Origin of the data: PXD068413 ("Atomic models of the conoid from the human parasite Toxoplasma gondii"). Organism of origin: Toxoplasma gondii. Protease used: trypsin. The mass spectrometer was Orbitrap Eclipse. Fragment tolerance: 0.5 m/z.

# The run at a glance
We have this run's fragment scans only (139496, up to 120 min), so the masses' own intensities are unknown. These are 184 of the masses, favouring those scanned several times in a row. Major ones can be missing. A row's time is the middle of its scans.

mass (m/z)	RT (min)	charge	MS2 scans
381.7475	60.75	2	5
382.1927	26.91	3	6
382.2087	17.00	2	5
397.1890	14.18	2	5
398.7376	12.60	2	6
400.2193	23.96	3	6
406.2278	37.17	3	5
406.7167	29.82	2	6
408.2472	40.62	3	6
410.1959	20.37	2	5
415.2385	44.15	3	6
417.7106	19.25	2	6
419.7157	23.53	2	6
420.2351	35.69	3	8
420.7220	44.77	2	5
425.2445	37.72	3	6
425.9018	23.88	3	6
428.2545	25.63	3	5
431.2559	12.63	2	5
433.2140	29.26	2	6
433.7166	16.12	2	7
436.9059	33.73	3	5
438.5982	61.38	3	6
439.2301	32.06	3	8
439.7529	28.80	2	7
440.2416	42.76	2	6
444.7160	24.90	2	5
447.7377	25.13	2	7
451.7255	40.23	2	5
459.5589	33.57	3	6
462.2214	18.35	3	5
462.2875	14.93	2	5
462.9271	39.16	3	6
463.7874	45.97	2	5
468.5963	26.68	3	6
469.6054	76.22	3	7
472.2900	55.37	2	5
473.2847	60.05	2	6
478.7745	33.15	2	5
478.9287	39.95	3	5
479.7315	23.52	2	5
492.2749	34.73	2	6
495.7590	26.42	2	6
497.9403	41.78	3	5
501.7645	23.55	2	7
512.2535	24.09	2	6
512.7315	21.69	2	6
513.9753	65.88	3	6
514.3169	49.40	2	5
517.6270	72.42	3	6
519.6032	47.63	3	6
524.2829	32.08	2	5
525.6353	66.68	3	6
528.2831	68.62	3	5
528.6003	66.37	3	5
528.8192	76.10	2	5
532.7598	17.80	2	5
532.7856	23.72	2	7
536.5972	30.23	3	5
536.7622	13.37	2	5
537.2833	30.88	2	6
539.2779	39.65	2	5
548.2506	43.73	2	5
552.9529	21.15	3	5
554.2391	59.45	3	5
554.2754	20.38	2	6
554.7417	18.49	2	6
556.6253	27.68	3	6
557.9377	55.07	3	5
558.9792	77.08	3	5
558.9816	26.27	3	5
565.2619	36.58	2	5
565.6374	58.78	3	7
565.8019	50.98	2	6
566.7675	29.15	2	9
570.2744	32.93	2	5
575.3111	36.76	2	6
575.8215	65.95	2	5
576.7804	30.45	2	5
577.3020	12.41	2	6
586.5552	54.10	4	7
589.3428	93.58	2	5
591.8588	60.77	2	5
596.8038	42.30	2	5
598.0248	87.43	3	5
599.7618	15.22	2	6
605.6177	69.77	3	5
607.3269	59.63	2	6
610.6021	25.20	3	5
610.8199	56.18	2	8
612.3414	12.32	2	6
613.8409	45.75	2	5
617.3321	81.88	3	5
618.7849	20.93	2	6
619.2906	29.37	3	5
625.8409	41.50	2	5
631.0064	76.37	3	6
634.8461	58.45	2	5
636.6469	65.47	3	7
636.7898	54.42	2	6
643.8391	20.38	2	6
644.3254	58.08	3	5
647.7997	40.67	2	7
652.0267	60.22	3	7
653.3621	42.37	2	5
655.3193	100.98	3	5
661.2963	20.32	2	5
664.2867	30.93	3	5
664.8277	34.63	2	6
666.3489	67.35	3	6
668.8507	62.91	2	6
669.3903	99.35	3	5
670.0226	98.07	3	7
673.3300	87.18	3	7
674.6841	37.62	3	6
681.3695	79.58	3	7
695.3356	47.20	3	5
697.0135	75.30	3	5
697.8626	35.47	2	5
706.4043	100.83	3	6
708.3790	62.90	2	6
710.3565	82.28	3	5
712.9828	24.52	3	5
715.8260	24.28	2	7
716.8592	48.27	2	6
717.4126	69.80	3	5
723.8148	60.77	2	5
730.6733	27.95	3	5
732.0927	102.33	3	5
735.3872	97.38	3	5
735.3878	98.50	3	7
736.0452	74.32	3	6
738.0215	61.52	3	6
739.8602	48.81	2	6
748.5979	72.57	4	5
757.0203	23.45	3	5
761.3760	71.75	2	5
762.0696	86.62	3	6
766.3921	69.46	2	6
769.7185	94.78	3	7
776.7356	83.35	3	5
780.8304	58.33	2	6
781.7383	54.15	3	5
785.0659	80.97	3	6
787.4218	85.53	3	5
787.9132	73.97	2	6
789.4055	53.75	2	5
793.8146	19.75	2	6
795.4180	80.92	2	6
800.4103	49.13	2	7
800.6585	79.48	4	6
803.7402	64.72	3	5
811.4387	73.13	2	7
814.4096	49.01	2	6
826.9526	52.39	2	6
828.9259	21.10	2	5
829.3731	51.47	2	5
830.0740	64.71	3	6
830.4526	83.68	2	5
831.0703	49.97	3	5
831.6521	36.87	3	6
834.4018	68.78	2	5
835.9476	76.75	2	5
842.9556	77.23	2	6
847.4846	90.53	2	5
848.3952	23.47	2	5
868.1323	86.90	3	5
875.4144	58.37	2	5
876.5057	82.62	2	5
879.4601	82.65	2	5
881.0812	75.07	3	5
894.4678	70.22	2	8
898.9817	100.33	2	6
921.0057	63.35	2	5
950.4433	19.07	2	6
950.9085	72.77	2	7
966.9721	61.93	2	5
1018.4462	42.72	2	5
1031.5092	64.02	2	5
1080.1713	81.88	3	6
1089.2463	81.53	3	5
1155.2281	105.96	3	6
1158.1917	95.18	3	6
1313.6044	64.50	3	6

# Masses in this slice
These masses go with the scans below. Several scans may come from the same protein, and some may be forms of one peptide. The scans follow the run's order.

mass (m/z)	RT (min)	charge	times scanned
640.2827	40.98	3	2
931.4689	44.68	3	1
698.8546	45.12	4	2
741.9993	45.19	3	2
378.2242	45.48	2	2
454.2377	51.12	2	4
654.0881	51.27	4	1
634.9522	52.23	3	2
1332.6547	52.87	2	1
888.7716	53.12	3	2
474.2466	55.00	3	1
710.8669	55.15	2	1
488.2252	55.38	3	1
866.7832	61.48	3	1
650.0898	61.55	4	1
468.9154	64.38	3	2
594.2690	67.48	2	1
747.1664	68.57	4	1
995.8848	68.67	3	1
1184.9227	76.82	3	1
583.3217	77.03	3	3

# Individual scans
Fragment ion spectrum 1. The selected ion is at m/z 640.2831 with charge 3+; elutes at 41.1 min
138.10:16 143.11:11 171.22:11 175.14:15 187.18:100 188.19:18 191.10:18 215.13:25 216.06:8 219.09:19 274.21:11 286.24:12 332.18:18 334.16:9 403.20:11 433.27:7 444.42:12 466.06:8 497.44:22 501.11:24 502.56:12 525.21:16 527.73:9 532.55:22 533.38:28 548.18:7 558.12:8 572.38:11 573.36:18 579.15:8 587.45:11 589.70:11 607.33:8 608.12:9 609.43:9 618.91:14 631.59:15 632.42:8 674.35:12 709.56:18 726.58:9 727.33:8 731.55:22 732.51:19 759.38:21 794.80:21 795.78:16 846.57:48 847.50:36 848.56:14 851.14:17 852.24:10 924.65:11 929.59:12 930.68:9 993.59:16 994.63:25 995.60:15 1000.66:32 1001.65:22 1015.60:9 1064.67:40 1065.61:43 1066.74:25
Identified fragments: y1 +R = 175.14, y4 +M(+15.99)EK = 579.15, y7 +C(+57.02)EF = 1015.60, y11++ = 709.56, y13++ +AV = 794.80, y14++ +L = 851.14, b2 +M(+15.99)A = 219.09, b3 +L = 332.18, b4 +A = 403.20, b7 +VGD = 674.35, b10 +TEC(+57.02) = 1064.67, y2-NH3 = 286.24, a2 = 191.10
Possible peptides: {"M(+15.99)ALAVGDTEC(+57.02)EFM(+15.99)EKR": "99%"}
Protein: FAD Malate-dehydrogenase (MDH-FAD) (TGME49_288500, S8GHC9)

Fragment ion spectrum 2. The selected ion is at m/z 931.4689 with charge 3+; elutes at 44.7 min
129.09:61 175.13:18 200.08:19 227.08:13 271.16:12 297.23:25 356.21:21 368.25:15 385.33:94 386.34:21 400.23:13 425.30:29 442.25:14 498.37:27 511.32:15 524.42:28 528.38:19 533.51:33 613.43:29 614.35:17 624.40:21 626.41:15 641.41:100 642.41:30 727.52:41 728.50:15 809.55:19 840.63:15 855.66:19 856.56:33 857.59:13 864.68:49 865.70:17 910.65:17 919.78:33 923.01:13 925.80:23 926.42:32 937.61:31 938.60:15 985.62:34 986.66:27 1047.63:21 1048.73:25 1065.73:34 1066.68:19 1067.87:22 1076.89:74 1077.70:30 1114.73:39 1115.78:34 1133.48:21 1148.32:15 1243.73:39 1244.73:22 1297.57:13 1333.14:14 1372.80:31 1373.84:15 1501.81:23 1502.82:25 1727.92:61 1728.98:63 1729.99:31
Identified fragments: y1 +R = 175.13, y3 +PL = 385.33, y4 +I = 498.37, y5 +Q = 626.41, y6 +T = 727.52, y7 +E = 856.56, y8 +E = 985.62, y9 +E = 1114.73, y10 +E = 1243.73, y11 +E = 1372.80, y12 +E = 1501.81, y14 +PE = 1727.92, y14++ = 864.68, y18++ = 1076.89, y19++ +I = 1133.48, y22++ +AQE = 1297.57, y23++ +A = 1333.14, b3 +KAA = 271.16, b5 +QE = 528.38, b6 +I = 641.41, b8 +PA = 809.55, b9 +K = 937.61, b10 +Q = 1065.73, b10++ = 533.51, b20++ = 1148.32, y3-NH3 = 368.25, y14-H2O++ = 855.66, b5-NH3 = 511.32, b6-NH3 = 624.40, b10-H2O = 1047.63, b10-NH3 = 1048.73, a6 = 613.43, b2 or b4++ = 200.08, p-H2O+++ = 925.80, y3 isotope = 386.34, b6 isotope = 642.41, y6 isotope = 728.50, y7 isotope = 857.59, b9 isotope = 938.60, y8 isotope = 986.66, b10 isotope = 1066.68, y9 isotope = 1115.78, y10 isotope = 1244.73, y11 isotope = 1373.84, y12 isotope = 1502.82, y14 isotope = 1728.98
Possible peptides: {"KAAQEIPAKQPEEEEEEETQIPLR": "99%"}
Protein: Uncharacterized protein (TGME49_246940, A0A125YH80)

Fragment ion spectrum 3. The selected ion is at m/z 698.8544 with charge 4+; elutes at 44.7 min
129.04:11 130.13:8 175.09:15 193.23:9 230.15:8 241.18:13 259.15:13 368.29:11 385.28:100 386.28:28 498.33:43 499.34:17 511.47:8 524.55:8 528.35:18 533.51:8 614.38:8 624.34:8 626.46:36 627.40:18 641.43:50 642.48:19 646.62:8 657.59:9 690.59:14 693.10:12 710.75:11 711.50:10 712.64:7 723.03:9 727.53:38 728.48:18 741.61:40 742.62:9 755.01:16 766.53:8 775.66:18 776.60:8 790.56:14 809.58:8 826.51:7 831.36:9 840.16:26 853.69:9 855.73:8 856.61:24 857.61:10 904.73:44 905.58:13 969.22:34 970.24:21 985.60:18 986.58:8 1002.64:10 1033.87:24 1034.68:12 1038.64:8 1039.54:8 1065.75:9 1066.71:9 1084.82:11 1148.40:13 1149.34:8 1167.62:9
The same neutral mass as scan 2, at another charge and at about the same time. The peaks in common include scan 2's b20++, y1, y3, y4, y5, y6, y7 and y8.
Identified fragments: y1 +R = 175.09, y3 +PL = 385.28, y3++ = 193.23, y4 +I = 498.33, y5 +Q = 626.46, y6 +T = 727.53, y7 +E = 856.61, y8 +E = 985.60, b5 = 528.35, b6 +I = 641.43, b8 +PA = 809.58, b10 +KQ = 1065.75, b10++ = 533.51, b14++ = 775.66, b15++ +E = 840.16, b16++ +E = 904.73, b17++ +E = 969.22, b18++ +E = 1033.87, b20++ +TQ = 1148.40, y3-NH3 = 368.29, b14-H2O++ = 766.53, b12++ or b17+++ = 646.62, y3 isotope = 386.28, y4 isotope = 499.34, y5 isotope = 627.40, b6 isotope = 642.48, y6 isotope = 728.48, y7 isotope = 857.61, y8 isotope = 986.58
Possible peptides: {"KAAQEIPAKQPEEEEEEETQIPLR": "99%"}
Protein: Uncharacterized protein (TGME49_246940, A0A125YH80)

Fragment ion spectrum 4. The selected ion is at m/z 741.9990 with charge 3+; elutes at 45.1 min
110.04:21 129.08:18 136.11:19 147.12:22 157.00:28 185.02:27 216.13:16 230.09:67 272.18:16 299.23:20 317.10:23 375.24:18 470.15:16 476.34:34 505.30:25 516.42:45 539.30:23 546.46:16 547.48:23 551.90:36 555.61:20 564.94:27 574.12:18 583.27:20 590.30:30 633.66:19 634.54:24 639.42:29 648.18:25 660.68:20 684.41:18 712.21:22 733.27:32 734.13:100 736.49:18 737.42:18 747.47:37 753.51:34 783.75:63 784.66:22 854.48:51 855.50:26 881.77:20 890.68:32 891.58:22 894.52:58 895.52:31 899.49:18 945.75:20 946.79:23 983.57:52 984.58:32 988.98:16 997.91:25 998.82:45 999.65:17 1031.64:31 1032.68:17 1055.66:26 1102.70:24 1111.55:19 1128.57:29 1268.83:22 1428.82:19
Identified fragments: y1 +K = 147.12, y3 +VE = 375.24, y4 +T = 476.34, y5 +Y = 639.42, y6 +N = 753.51, y7 +T = 854.48, y8 +E = 983.57, y12 = 1428.82, y13++ +H = 783.75, y15++ +TI = 890.68, y17++ +SQ = 997.91, y18++ +N(+0.98) = 1055.66, b2 +NN(+0.98) = 230.09, b3 +S = 317.10, b10 = 1128.57, b10++ = 564.94, y1-H2O = 129.08, y16-H2O++ = 945.75, y17-H2O++ = 988.98, b3-H2O = 299.23, imm H = 110.04, imm Y = 136.11, y7 isotope = 855.50, y8 isotope = 984.58
Possible peptides: {"NN(+0.98)SQTIHC(+57.02)GDIETNYTVEK": "65%", "N(+0.98)NSQTIHC(+57.02)GDIETNYTVEK": "35%"}
The site of the modification is ambiguous.
Protein: FAD Malate-dehydrogenase (MDH-FAD) (TGME49_288500, S8GHC9)

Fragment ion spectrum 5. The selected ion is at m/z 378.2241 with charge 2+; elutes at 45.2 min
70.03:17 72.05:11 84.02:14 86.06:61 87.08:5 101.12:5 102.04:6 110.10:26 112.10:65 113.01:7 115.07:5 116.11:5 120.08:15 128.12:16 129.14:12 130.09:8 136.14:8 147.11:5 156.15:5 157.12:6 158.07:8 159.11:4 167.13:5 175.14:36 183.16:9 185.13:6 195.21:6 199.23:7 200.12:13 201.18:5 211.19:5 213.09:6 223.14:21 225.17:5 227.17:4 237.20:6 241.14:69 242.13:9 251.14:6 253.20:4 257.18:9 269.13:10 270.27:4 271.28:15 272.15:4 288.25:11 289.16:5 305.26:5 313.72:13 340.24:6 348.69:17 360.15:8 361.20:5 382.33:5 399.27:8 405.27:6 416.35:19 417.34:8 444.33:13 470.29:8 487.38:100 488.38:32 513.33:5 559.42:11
Identified fragments: none
Possible peptides: unidentified

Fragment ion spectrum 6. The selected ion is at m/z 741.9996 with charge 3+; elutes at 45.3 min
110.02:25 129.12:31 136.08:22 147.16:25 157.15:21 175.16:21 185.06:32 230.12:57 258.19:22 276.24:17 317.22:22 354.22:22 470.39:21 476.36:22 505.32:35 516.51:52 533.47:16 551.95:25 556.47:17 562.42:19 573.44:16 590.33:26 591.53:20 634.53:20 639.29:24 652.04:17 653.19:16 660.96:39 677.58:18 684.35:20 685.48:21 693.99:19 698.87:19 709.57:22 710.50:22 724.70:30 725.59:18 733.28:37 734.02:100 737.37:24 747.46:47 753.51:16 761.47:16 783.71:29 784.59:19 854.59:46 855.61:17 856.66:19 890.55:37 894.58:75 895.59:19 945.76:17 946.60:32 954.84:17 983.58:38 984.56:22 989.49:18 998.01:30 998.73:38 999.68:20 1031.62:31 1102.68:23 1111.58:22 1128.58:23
Identified fragments: y1 +K = 147.16, y2 +E = 276.24, y4 +TV = 476.36, y5 +Y = 639.29, y6 +N = 753.51, y7 +T = 854.59, y8 +E = 983.58, y13++ = 783.71, y15++ +TI = 890.55, y16++ +Q = 954.84, y17++ +S = 998.01, b2 +NN(+0.98) = 230.12, b3 +S = 317.22, b10 = 1128.58, y1-H2O = 129.12, y2-H2O = 258.19, imm H = 110.02, imm Y = 136.08, y7 isotope = 855.61, y8 isotope = 984.56
Possible peptides: {"NN(+0.98)SQTIHC(+57.02)GDIETNYTVEK": "60%", "N(+0.98)NSQTIHC(+57.02)GDIETNYTVEK": "35%"}
The site of the modification is ambiguous.
Protein: FAD Malate-dehydrogenase (MDH-FAD) (TGME49_288500, S8GHC9)

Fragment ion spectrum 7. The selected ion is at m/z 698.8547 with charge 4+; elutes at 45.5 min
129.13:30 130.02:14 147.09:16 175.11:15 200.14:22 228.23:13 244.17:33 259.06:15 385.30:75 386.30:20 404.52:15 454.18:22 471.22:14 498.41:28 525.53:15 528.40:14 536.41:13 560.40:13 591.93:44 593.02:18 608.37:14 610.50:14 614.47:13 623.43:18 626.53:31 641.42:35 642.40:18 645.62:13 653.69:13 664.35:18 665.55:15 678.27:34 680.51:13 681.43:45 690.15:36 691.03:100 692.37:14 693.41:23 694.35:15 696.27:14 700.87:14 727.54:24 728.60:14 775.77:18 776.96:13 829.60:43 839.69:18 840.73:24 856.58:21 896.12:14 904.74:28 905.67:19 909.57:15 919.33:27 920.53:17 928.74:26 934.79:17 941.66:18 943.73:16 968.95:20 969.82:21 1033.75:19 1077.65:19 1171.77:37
Same precursor as scan 3. Recurring here: that scan's b17++, b18++, y1, y3, y4, y5, y6 and y7.
Identified fragments: y1 +R = 175.11, y3 +PL = 385.30, y4 +I = 498.41, y5 +Q = 626.53, y6 +T = 727.54, y7 +E = 856.58, y15++ = 928.74, b5 = 528.40, b6 +I = 641.42, b14++ = 775.77, b16++ +EE = 904.74, b17++ +E = 968.95, b18++ +E = 1033.75, b6-H2O = 623.43, a9 = 909.57, b2 or b4++ = 200.14, y3 isotope = 386.30, b6 isotope = 642.40, y6 isotope = 728.60
Possible peptides: {"KAAQEIPAKQPEEEEEEETQIPLR": "99%"}
Protein: Uncharacterized protein (TGME49_246940, A0A125YH80)

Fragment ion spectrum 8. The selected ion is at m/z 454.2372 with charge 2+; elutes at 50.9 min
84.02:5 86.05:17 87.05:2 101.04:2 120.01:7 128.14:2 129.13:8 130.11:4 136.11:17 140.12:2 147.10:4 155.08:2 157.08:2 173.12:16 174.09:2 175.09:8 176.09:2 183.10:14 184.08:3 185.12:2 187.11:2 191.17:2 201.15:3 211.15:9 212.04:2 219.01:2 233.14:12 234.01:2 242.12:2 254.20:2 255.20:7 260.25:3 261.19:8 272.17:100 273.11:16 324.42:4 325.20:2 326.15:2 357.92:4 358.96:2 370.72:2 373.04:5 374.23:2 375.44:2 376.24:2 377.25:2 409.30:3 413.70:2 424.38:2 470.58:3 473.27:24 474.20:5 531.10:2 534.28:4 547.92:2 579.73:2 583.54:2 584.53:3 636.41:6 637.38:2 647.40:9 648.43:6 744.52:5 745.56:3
Identified fragments: y1 +R = 175.09, y2 +P = 272.17, y4 +FD = 534.28, y5 +L = 647.40, y6 +P = 744.52, b2 +YP = 261.19, b5 +LFD = 636.41, y2-H2O = 254.20, y2-NH3 = 255.20, a2 = 233.14, imm L/I = 86.05, b5 isotope = 637.38, y6 isotope = 745.56
Possible peptides: {"YPLFDPR": "95%"}
Protein: Uncharacterized protein (TGME49_246940, A0A125YH80)

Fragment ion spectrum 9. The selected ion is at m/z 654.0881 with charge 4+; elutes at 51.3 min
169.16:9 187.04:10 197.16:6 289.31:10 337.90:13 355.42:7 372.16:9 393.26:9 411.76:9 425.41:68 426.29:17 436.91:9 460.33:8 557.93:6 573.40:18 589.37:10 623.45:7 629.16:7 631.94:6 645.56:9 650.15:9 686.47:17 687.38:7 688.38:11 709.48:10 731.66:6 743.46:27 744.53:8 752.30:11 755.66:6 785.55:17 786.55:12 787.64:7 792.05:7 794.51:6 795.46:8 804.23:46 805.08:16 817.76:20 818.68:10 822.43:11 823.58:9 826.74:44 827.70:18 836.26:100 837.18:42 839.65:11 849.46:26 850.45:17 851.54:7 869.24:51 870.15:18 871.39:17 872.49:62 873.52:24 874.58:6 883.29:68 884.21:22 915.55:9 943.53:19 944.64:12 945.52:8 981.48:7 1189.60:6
Identified fragments: y6 = 752.30, y7 +P = 849.46, y7++ = 425.41, y15++ = 836.26, y15+++ = 557.93, b5 = 573.40, b6 +L = 686.47, b7 +G = 743.46, b8 +E = 872.49, b8++ = 436.91, b9 +A = 943.53, b16++ = 826.74, b17++ +I = 883.29, b17+++ = 589.37, a9 = 915.55, b7 isotope = 744.53, y7 isotope = 850.45, b8 isotope = 873.52, b9 isotope = 944.64
Possible peptides: {"TRAEDLGEAPLSRPASIPVEM(+15.99)TTR": "99%"}
Protein: Uncharacterized protein (TGME49_246940, A0A125YH80)

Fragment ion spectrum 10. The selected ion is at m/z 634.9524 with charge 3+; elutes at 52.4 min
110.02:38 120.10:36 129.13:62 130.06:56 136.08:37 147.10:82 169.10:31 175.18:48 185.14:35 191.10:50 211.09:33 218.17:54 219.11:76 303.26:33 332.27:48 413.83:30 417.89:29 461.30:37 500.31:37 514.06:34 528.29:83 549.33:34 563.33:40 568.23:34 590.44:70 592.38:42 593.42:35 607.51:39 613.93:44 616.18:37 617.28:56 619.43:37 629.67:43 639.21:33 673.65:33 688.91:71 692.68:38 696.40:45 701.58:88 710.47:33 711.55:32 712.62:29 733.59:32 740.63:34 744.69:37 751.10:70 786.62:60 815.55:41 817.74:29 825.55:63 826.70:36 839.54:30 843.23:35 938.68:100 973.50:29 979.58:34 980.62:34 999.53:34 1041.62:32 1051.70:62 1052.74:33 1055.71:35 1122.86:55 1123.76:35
Relative to scan 1, this peptide measures about 15.99 Da lighter. Recurring here: scan 1's b2, b3 and y1. Moved by the same mass, divided by the ion's charge: that scan's y4 to 563.33, y7 to 999.53, y11++ to 701.58, y13++ to 786.62, y14++ to 843.23.
Identified fragments: y1 +R = 175.18, y2 +K = 303.26, y4 +ME = 563.33, y5 +F = 710.47, y6 +E = 839.54, y7 +C(+57.02) = 999.53, y11++ = 701.58, y12++ +V = 751.10, y13++ +A = 786.62, y14++ +L = 843.23, b2 +M(+15.99)A = 219.11, b3 +L = 332.27, a2 = 191.10, imm F = 120.10
Possible peptides: {"M(+15.99)ALAVGDTEC(+57.02)EFMEKR": "99%"}
Protein: FAD Malate-dehydrogenase (MDH-FAD) (TGME49_288500, S8GHC9)

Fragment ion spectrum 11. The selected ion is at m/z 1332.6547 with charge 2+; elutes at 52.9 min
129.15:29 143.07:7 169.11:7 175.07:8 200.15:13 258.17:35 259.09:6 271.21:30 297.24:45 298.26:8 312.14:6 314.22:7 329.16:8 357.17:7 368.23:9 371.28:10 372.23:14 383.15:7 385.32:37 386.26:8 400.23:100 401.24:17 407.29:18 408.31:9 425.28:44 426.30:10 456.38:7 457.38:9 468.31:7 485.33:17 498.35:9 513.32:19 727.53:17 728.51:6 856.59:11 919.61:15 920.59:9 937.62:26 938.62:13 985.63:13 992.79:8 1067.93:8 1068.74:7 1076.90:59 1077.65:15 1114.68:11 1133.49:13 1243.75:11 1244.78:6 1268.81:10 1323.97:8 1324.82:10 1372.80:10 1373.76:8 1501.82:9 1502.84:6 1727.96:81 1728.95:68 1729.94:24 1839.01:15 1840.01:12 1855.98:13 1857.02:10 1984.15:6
Against scan 2, this peptide measures about 128.09 Da lighter. The peaks in common include that scan's y8, y9, y10, y11, y12, y14, y18++ and y19++. Shifted by that mass: that scan's b3 to 143.07 (b2 here), b5 to 400.23 (b4 here), b6 to 513.32 (b5 here), b10 to 937.62 (b9 here).
Identified fragments: y1 +R = 175.07, y3 +PL = 385.32, y4 +I = 498.35, y6 +TQ = 727.53, y7 +E = 856.59, y8 +E = 985.63, y9 +E = 1114.68, y10 +E = 1243.75, y11 +E = 1372.80, y12 +E = 1501.82, y14 +PE = 1727.96, y15 +Q = 1855.98, y16 +K = 1984.15, y16++ = 992.79, y18++ +PA = 1076.90, y19++ +I = 1133.49, b2 +AA = 143.07, b3 +Q = 271.21, b4 +E = 400.23, b5 +I = 513.32, b9 = 937.62, y3-NH3 = 368.23, y15-NH3 = 1839.01, b4-NH3 = 383.15, b9-H2O = 919.61, a4 = 372.23, a5 = 485.33, p-H2O++ = 1323.97, y3 isotope = 386.26, b4 isotope = 401.24, y6 isotope = 728.51, b9 isotope = 938.62, y10 isotope = 1244.78, y11 isotope = 1373.76, y12 isotope = 1502.84, y14 isotope = 1728.95, y15-NH3 isotope = 1840.01, y15 isotope = 1857.02
Possible peptides: {"AAQEIPAKQPEEEEEEETQIPLR": "99%"}
Protein: Uncharacterized protein (TGME49_246940, A0A125YH80)

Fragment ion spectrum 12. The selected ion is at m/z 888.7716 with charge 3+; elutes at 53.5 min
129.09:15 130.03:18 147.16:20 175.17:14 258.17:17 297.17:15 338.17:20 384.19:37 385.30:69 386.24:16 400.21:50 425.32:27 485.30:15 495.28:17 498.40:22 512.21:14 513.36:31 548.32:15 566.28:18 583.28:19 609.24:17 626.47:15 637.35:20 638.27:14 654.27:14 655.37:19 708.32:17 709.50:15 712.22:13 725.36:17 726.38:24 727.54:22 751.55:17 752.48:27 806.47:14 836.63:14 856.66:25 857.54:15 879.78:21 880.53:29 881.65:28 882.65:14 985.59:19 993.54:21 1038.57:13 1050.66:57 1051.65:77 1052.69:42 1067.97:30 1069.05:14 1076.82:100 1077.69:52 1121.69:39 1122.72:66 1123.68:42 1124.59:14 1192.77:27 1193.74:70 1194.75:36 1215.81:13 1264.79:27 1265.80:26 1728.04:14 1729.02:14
Same neutral mass as scan 11, in a different charge state. Recurring here: that scan's b5, y1, y3, y4, y6, y7, y8 and y18++.
Identified fragments: y1 +R = 175.17, y3 +PL = 385.30, y4 +I = 498.40, y5 +Q = 626.47, y6 +T = 727.54, y7 +E = 856.66, y8 +E = 985.59, y12++ = 751.55, y18++ = 1076.82, b4 = 400.21, b5 +I = 513.36, b5-H2O = 495.28, a5 = 485.30, y3 isotope = 386.24, y7 isotope = 857.54
Possible peptides: {"AAQEIPAKQPEEEEEEETQIPLR": "99%"}
Protein: Uncharacterized protein (TGME49_246940, A0A125YH80)

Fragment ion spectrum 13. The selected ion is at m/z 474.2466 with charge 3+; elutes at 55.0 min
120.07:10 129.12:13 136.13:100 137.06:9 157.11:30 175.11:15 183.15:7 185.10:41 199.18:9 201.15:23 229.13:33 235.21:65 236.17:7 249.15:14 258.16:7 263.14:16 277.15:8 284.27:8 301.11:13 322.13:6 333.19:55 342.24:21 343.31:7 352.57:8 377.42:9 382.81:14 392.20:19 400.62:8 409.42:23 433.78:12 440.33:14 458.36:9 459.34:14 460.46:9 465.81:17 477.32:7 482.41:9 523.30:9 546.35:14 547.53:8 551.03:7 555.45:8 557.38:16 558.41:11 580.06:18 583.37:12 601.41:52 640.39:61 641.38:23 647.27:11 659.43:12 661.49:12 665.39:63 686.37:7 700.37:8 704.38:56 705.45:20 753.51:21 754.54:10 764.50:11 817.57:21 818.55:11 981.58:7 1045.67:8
Identified fragments: y1 +R = 175.11, y2 +M(+15.99) = 322.13, y3 +H = 459.34, y4 +S = 546.35, y5 +T = 647.27, y6 +G = 704.38, y6++ = 352.57, y7 +L = 817.57, y7++ = 409.42, y8++ +L = 465.81, y9 +D = 1045.67, y9++ = 523.30, y10++ +L = 580.06, y11++ +Y = 661.49, b2 +VY = 263.14, y1-H2O = 157.11, y6-H2O = 686.37, a2 = 235.21, imm Y = 136.13, y6 isotope = 705.45, y7 isotope = 818.55
Possible peptides: {"VYLDLLGTSHM(+15.99)R": "99%"}
Protein: FAD Malate-dehydrogenase (MDH-FAD) (TGME49_288500, S8GHC9)

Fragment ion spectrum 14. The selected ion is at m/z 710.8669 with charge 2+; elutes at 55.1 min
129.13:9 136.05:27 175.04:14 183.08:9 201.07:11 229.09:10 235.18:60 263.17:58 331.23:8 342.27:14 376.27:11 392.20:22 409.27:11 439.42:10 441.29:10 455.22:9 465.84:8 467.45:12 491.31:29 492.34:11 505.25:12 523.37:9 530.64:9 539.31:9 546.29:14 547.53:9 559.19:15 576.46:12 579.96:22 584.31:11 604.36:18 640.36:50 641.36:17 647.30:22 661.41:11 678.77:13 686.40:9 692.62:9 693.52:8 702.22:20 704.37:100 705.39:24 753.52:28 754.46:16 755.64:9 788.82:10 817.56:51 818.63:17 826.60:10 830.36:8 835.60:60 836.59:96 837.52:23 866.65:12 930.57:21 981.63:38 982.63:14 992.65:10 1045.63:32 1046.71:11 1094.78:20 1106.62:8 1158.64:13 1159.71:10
Same neutral mass as scan 13, at another charge and at about the same time. Recurring here: scan 13's y6, y7, y7++, y8++, y9, y9++, y10++ and y11++.
Identified fragments: y1 +R = 175.04, y4 +SHM(+15.99) = 546.29, y5 +T = 647.30, y6 +G = 704.37, y7 +L = 817.56, y7++ = 409.27, y8 +L = 930.57, y8++ = 465.84, y9 +D = 1045.63, y9++ = 523.37, y10 +L = 1158.64, y10++ = 579.96, y11++ +Y = 661.41, b2 +VY = 263.17, b3 +L = 376.27, b4 +D = 491.31, b5 +L = 604.36, y3-H2O = 441.29, y6-H2O = 686.40, a2 = 235.18, a5 = 576.46, imm Y = 136.05, b4 isotope = 492.34, y6 isotope = 705.39, y7 isotope = 818.63, y9 isotope = 1046.71, y10 isotope = 1159.71
Possible peptides: {"VYLDLLGTSHM(+15.99)R": "99%"}
Protein: FAD Malate-dehydrogenase (MDH-FAD) (TGME49_288500, S8GHC9)

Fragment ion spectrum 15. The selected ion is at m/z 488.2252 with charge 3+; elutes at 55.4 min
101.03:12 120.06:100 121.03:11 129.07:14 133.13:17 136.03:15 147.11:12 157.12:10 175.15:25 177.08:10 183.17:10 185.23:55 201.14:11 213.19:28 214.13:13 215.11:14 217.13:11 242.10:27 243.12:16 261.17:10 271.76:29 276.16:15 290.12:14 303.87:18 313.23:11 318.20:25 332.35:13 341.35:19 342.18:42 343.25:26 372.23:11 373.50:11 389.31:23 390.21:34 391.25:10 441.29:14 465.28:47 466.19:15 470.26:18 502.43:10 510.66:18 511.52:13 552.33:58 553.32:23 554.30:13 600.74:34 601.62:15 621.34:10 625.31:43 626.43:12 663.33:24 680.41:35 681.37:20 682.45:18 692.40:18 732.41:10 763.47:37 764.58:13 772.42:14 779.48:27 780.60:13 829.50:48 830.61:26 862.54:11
Identified fragments: y1 +K = 147.11, y3 +GG = 261.17, y4 +G = 318.20, y5 +F = 465.28, y6 +C(+57.02) = 625.31, y6++ = 313.23, y7 +F = 772.42, y8 +G = 829.50, b2 +M(+15.99)K = 276.16, b3 +N = 390.21, b3-H2O = 372.23, b4-NH3 = 470.26, b3 isotope = 391.25, y5 isotope = 466.19, y6 isotope = 626.43, y8 isotope = 830.61
Possible peptides: {"M(+15.99)KNPFGFC(+57.02)FGGGK": "99%"}
Protein: Uncharacterized protein (TGME49_246940, A0A125YH80)

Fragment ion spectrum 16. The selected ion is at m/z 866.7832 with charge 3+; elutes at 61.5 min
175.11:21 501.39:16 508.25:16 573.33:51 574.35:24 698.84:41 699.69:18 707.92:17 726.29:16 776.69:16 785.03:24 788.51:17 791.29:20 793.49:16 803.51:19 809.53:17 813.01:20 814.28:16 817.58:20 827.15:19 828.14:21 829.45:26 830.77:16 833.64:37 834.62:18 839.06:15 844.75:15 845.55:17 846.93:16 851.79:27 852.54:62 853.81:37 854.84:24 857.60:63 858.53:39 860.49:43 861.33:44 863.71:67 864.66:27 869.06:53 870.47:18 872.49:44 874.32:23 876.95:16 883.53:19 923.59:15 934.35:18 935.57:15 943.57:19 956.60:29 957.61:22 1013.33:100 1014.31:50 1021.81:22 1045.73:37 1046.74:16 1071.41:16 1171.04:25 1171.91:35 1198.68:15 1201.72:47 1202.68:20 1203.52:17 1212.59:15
Identified fragments: y1 +R = 175.11, y4 +MTT = 508.25, y7 +PVE = 833.64, y11 = 1201.72, y15++ = 828.14, y16++ +A = 863.71, y18++ +GE = 956.60, y19++ +L = 1013.33, y22++ +AED = 1171.04, b5 = 573.33, b8 +LGE = 872.49, b9 +A = 943.57, b13++ = 698.84, b20++ = 1045.73, b16-H2O++ = 817.58, p-H2O+++ = 860.49, b5 isotope = 574.35, y7 isotope = 834.62, y11 isotope = 1202.68
Possible peptides: {"TRAEDLGEAPLSRPASIPVEMTTR via the M+1 peak": "90%"}
Protein: Uncharacterized protein (TGME49_246940, A0A125YH80)

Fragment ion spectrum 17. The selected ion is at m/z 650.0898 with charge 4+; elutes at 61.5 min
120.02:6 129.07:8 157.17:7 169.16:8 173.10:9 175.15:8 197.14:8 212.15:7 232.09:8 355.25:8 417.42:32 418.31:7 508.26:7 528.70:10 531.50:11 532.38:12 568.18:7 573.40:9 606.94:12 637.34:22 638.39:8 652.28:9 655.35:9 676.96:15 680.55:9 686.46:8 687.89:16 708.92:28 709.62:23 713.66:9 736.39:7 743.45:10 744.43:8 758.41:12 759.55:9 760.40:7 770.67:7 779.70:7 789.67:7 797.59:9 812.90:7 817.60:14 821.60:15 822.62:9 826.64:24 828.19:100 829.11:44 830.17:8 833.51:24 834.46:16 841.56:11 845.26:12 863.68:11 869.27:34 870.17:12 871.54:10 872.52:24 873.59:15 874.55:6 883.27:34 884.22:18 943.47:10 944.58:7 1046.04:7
Against scan 9, the neutral mass is about 15.99 Da lighter. Recurring here: that scan's b5, b6, b7, b8, b9, b16++ and b17++. Moved by the same mass, divided by the ion's charge: that scan's y6 to 736.39, y7 to 833.51, y7++ to 417.42, y15++ to 828.19.
Identified fragments: y1 +R = 175.15, y4 +MTT = 508.26, y5 +E = 637.34, y6 +V = 736.39, y7 +P = 833.51, y7++ = 417.42, y14++ = 779.70, y15++ +P = 828.19, y16++ +A = 863.68, b5 = 573.40, b6 +L = 686.46, b7 +G = 743.45, b8 +E = 872.52, b9 +A = 943.47, b16++ = 826.64, b17++ +I = 883.27, y1-H2O = 157.17, y14-H2O++ = 770.67, b16-H2O++ = 817.60, y5 isotope = 638.39, y7 isotope = 834.46, b8 isotope = 873.59, b9 isotope = 944.58
Possible peptides: {"TRAEDLGEAPLSRPASIPVEMTTR": "99%"}
Protein: Uncharacterized protein (TGME49_246940, A0A125YH80)

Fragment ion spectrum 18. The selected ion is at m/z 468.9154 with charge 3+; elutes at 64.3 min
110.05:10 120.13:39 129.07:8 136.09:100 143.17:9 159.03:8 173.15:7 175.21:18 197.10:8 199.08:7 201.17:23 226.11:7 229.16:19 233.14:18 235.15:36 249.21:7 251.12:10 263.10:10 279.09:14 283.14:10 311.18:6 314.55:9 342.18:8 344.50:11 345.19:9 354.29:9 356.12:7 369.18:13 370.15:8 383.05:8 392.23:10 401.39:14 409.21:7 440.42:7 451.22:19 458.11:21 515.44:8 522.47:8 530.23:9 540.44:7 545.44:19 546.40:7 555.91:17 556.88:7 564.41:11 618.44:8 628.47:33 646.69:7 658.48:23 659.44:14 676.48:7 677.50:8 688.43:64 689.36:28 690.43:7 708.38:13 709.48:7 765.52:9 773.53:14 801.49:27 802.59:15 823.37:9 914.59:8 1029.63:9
Against scan 13, this peptide measures about 15.99 Da lighter. The peaks in common include that scan's b2 and y1. Shifted by that mass, divided by the ion's charge: scan 13's y4 to 530.23, y6 to 688.43, y7 to 801.49, y7++ to 401.39, y8++ to 458.11.
Identified fragments: y1 +R = 175.21, y4 +SHM = 530.23, y6 +GT = 688.43, y7 +L = 801.49, y7++ = 401.39, y8 +L = 914.59, y8++ = 458.11, y9 +D = 1029.63, y9++ = 515.44, b2 +VY = 263.10, a2 = 235.15, imm H = 110.05, imm Y = 136.09, y6 isotope = 689.36, y7 isotope = 802.59
Possible peptides: {"VYLDLLGTSHMR": "99%"}
Protein: FAD Malate-dehydrogenase (MDH-FAD) (TGME49_288500, S8GHC9)

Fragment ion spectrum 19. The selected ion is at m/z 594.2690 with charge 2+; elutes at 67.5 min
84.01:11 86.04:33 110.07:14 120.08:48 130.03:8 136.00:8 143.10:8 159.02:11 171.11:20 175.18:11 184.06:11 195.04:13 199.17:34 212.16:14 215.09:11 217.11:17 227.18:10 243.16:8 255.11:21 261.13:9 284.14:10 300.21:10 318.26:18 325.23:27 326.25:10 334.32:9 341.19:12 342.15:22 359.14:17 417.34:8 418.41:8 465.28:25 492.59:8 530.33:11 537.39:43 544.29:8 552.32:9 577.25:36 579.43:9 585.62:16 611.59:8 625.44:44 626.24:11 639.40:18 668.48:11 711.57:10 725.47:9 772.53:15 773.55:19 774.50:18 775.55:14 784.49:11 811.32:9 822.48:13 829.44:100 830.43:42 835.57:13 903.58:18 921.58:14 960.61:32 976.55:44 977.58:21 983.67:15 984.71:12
Relative to scan 15, this peptide measures about 275.13 Da lighter. The peaks in common include that scan's y3, y4, y5, y6, y7 and y8.
Identified fragments: y3 +GGK = 261.13, y4 +G = 318.26, y5 +F = 465.28, y6 +C(+57.02) = 625.44, y7 +F = 772.53, y8 +G = 829.44, y9 +F = 976.55, y10++ +P = 537.39, b2 +NP = 212.16, b3 +F = 359.14, y4-H2O = 300.21, b3-H2O = 341.19, b3-NH3 = 342.15, p-H2O++ = 585.62, imm F = 120.08, y6 isotope = 626.24, y8 isotope = 830.43, y9 isotope = 977.58
Possible peptides: {"NPFGFC(+57.02)FGGGK": "99%"}
Protein: Uncharacterized protein (TGME49_246940, A0A125YH80)

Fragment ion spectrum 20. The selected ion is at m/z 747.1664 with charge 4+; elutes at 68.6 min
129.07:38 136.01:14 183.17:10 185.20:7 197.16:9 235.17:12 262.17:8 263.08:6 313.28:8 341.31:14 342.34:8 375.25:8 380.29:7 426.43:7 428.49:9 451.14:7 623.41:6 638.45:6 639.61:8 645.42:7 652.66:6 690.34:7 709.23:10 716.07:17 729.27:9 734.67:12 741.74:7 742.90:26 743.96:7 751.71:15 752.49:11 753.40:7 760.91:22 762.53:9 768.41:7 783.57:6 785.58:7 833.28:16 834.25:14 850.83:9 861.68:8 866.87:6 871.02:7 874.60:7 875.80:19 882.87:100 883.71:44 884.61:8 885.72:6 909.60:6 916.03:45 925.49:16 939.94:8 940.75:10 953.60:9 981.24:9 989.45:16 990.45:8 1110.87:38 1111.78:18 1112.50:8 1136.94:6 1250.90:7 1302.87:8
Identified fragments: y2 +DK = 262.17, y3 +I = 375.25, y11++ = 623.41, y12 +G = 1302.87, y13++ +Q = 716.07, y14++ +A = 751.71, y15++ +Y = 833.28, y17++ +LT = 939.94, y20++ +PED = 1110.87, y21+++ +K = 783.57, y26+++ = 953.60, b3 +KIV = 341.31, b6 +PSI = 638.45, b16++ = 871.02, b18++ +YG = 981.24, y1-H2O = 129.07, y16-H2O++ = 874.60, a3 = 313.28, imm Y = 136.01
Possible peptides: {"KIVPSIKPEDLTYAQGYGGVRPQLIDK": "99%"}
Protein: FAD Malate-dehydrogenase (MDH-FAD) (TGME49_288500, S8GHC9)

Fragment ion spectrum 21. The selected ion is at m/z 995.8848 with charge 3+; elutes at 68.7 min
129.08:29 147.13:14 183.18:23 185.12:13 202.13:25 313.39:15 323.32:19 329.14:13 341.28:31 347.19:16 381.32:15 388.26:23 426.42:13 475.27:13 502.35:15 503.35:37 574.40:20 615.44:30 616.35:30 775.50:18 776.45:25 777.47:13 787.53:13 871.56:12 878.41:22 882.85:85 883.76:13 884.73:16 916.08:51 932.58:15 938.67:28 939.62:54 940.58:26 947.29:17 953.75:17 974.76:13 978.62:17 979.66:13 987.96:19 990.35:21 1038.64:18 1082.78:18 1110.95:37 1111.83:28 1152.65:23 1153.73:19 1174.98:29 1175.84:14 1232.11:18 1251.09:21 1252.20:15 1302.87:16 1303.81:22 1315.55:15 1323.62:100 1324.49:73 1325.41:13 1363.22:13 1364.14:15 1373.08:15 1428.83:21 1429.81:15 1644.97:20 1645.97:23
The same neutral mass as scan 20, in a different charge state and at about the same time. Shared peaks include scan 20's b3, y12, y17++ and y20++.
Identified fragments: y1 +K = 147.13, y10 = 1082.78, y12 +GY = 1302.87, y17++ = 939.62, y20++ +PED = 1110.95, y21++ +K = 1174.98, y24++ +PSI = 1323.62, y24+++ = 882.85, y25++ +V = 1373.08, b3 +KIV = 341.28, b25++ = 1363.22, y1-H2O = 129.08, b3-H2O = 323.32, b12-H2O = 1303.81, a3 = 313.39, b26+++ or y26-H2O+++ = 947.29
Possible peptides: {"KIVPSIKPEDLTYAQGYGGVRPQLIDK": "90%"}
Protein: FAD Malate-dehydrogenase (MDH-FAD) (TGME49_288500, S8GHC9)

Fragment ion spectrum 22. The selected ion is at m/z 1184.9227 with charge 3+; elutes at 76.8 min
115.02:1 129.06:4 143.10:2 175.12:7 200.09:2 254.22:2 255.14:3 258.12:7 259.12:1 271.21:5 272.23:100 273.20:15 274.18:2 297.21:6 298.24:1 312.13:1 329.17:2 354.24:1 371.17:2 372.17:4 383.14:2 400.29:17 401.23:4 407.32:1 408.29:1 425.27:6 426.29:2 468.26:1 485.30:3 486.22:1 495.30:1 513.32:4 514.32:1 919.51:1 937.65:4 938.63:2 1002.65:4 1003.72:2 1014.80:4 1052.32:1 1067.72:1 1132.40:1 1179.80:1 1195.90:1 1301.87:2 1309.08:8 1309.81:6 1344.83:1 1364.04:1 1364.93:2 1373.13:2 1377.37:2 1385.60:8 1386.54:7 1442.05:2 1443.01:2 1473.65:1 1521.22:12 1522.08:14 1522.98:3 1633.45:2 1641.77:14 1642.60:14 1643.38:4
Compared with scan 11, the neutral mass is about 888.45 Da heavier. Shared peaks include that scan's b3, b4, b5 and y1. Shifted by that mass, divided by the ion's charge: that scan's y18++ to 1521.22 (y25++ here).
Identified fragments: y1 +R = 175.12, y2 +P = 272.23, y21++ = 1309.08, y25++ = 1521.22, b3 +AAQ = 271.21, b4 +E = 400.29, b5 +I = 513.32, y2-NH3 = 255.14, a4 = 372.17, a5 = 485.30, y27++ or b28++ = 1641.77, b4 isotope = 401.23, b5 isotope = 514.32
Possible peptides: {"AAQEIPAKQPEEEEEEETQIPLRYPLFDPR": "90%"}
Protein: Uncharacterized protein (TGME49_246940, A0A125YH80)

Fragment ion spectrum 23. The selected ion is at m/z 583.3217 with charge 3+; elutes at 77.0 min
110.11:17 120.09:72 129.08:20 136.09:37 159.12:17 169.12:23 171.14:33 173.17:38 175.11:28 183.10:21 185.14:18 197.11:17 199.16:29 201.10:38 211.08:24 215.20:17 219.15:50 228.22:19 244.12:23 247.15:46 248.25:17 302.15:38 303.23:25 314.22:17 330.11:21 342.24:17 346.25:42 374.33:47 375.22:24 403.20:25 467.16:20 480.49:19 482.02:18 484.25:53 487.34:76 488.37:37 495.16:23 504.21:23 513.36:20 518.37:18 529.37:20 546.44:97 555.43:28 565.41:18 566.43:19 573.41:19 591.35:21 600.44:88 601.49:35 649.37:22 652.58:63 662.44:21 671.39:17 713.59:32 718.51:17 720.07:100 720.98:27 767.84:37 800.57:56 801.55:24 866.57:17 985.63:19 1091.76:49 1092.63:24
Identified fragments: y1 +R = 175.11, y2 +Q = 303.23, y3 +A = 374.33, y4 +L = 487.34, y5 +L = 600.44, y6 +L = 713.59, y7 +S = 800.57, y9 +GQ = 985.63, y10++ +C(+57.02) = 573.41, y12++ +SA = 652.58, b2 +FV = 247.15, b3 +V = 346.25, b10++ = 518.37, a2 = 219.15, imm F = 120.09, y5 isotope = 601.49, y7 isotope = 801.55
Possible peptides: {"FVVVSAC(+57.02)GQSLLLAQR": "99%"}
Protein: FAD Malate-dehydrogenase (MDH-FAD) (TGME49_288500, S8GHC9)

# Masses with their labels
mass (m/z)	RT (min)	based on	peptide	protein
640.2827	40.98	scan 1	M(+15.99)ALAVGDTEC(+57.02)EFM(+15.99)EKR	FAD Malate-dehydrogenase (MDH-FAD) (S8GHC9)
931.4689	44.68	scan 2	KAAQEIPAKQPEEEEEEETQIPLR	Uncharacterized protein (A0A125YH80)
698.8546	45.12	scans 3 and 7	KAAQEIPAKQPEEEEEEETQIPLR	Uncharacterized protein (A0A125YH80)
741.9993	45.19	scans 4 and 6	NN(+0.98)SQTIHC(+57.02)GDIETNYTVEK (site uncertain)	FAD Malate-dehydrogenase (MDH-FAD) (S8GHC9)
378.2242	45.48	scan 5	unlabelled	-
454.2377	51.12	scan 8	YPLFDPR	Uncharacterized protein (A0A125YH80)
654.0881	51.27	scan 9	TRAEDLGEAPLSRPASIPVEM(+15.99)TTR	Uncharacterized protein (A0A125YH80)
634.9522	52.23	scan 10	M(+15.99)ALAVGDTEC(+57.02)EFMEKR	FAD Malate-dehydrogenase (MDH-FAD) (S8GHC9)
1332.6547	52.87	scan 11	AAQEIPAKQPEEEEEEETQIPLR	Uncharacterized protein (A0A125YH80)
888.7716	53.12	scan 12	AAQEIPAKQPEEEEEEETQIPLR	Uncharacterized protein (A0A125YH80)
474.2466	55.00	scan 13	VYLDLLGTSHM(+15.99)R	FAD Malate-dehydrogenase (MDH-FAD) (S8GHC9)
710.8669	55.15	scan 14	VYLDLLGTSHM(+15.99)R	FAD Malate-dehydrogenase (MDH-FAD) (S8GHC9)
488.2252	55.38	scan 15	M(+15.99)KNPFGFC(+57.02)FGGGK	Uncharacterized protein (A0A125YH80)
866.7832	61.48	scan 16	TRAEDLGEAPLSRPASIPVEMTTR via the M+1 peak	Uncharacterized protein (A0A125YH80)
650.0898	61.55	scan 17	TRAEDLGEAPLSRPASIPVEMTTR	Uncharacterized protein (A0A125YH80)
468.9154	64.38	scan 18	VYLDLLGTSHMR	FAD Malate-dehydrogenase (MDH-FAD) (S8GHC9)
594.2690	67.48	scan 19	NPFGFC(+57.02)FGGGK	Uncharacterized protein (A0A125YH80)
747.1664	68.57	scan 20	KIVPSIKPEDLTYAQGYGGVRPQLIDK	FAD Malate-dehydrogenase (MDH-FAD) (S8GHC9)
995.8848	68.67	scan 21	KIVPSIKPEDLTYAQGYGGVRPQLIDK	FAD Malate-dehydrogenase (MDH-FAD) (S8GHC9)
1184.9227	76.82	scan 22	AAQEIPAKQPEEEEEEETQIPLRYPLFDPR	Uncharacterized protein (A0A125YH80)
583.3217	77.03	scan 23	FVVVSAC(+57.02)GQSLLLAQR	FAD Malate-dehydrogenase (MDH-FAD) (S8GHC9)

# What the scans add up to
- Scans 1, 4, 6, 10, 13, 14, 18, 20, 21 and 23: 5 peptides of FAD Malate-dehydrogenase (MDH-FAD) (TGME49_288500, S8GHC9). These scans cover residues 147-165, 198-213, 317-332, 420-431 and 456-482 of its 550 residues.
- Scans 2, 3, 7, 8, 9, 11, 12, 15, 16, 17, 19 and 22: 7 peptides of Uncharacterized protein (TGME49_246940, A0A125YH80). These scans cover residues 4-16, 25-55 and 59-82 of its 393 residues.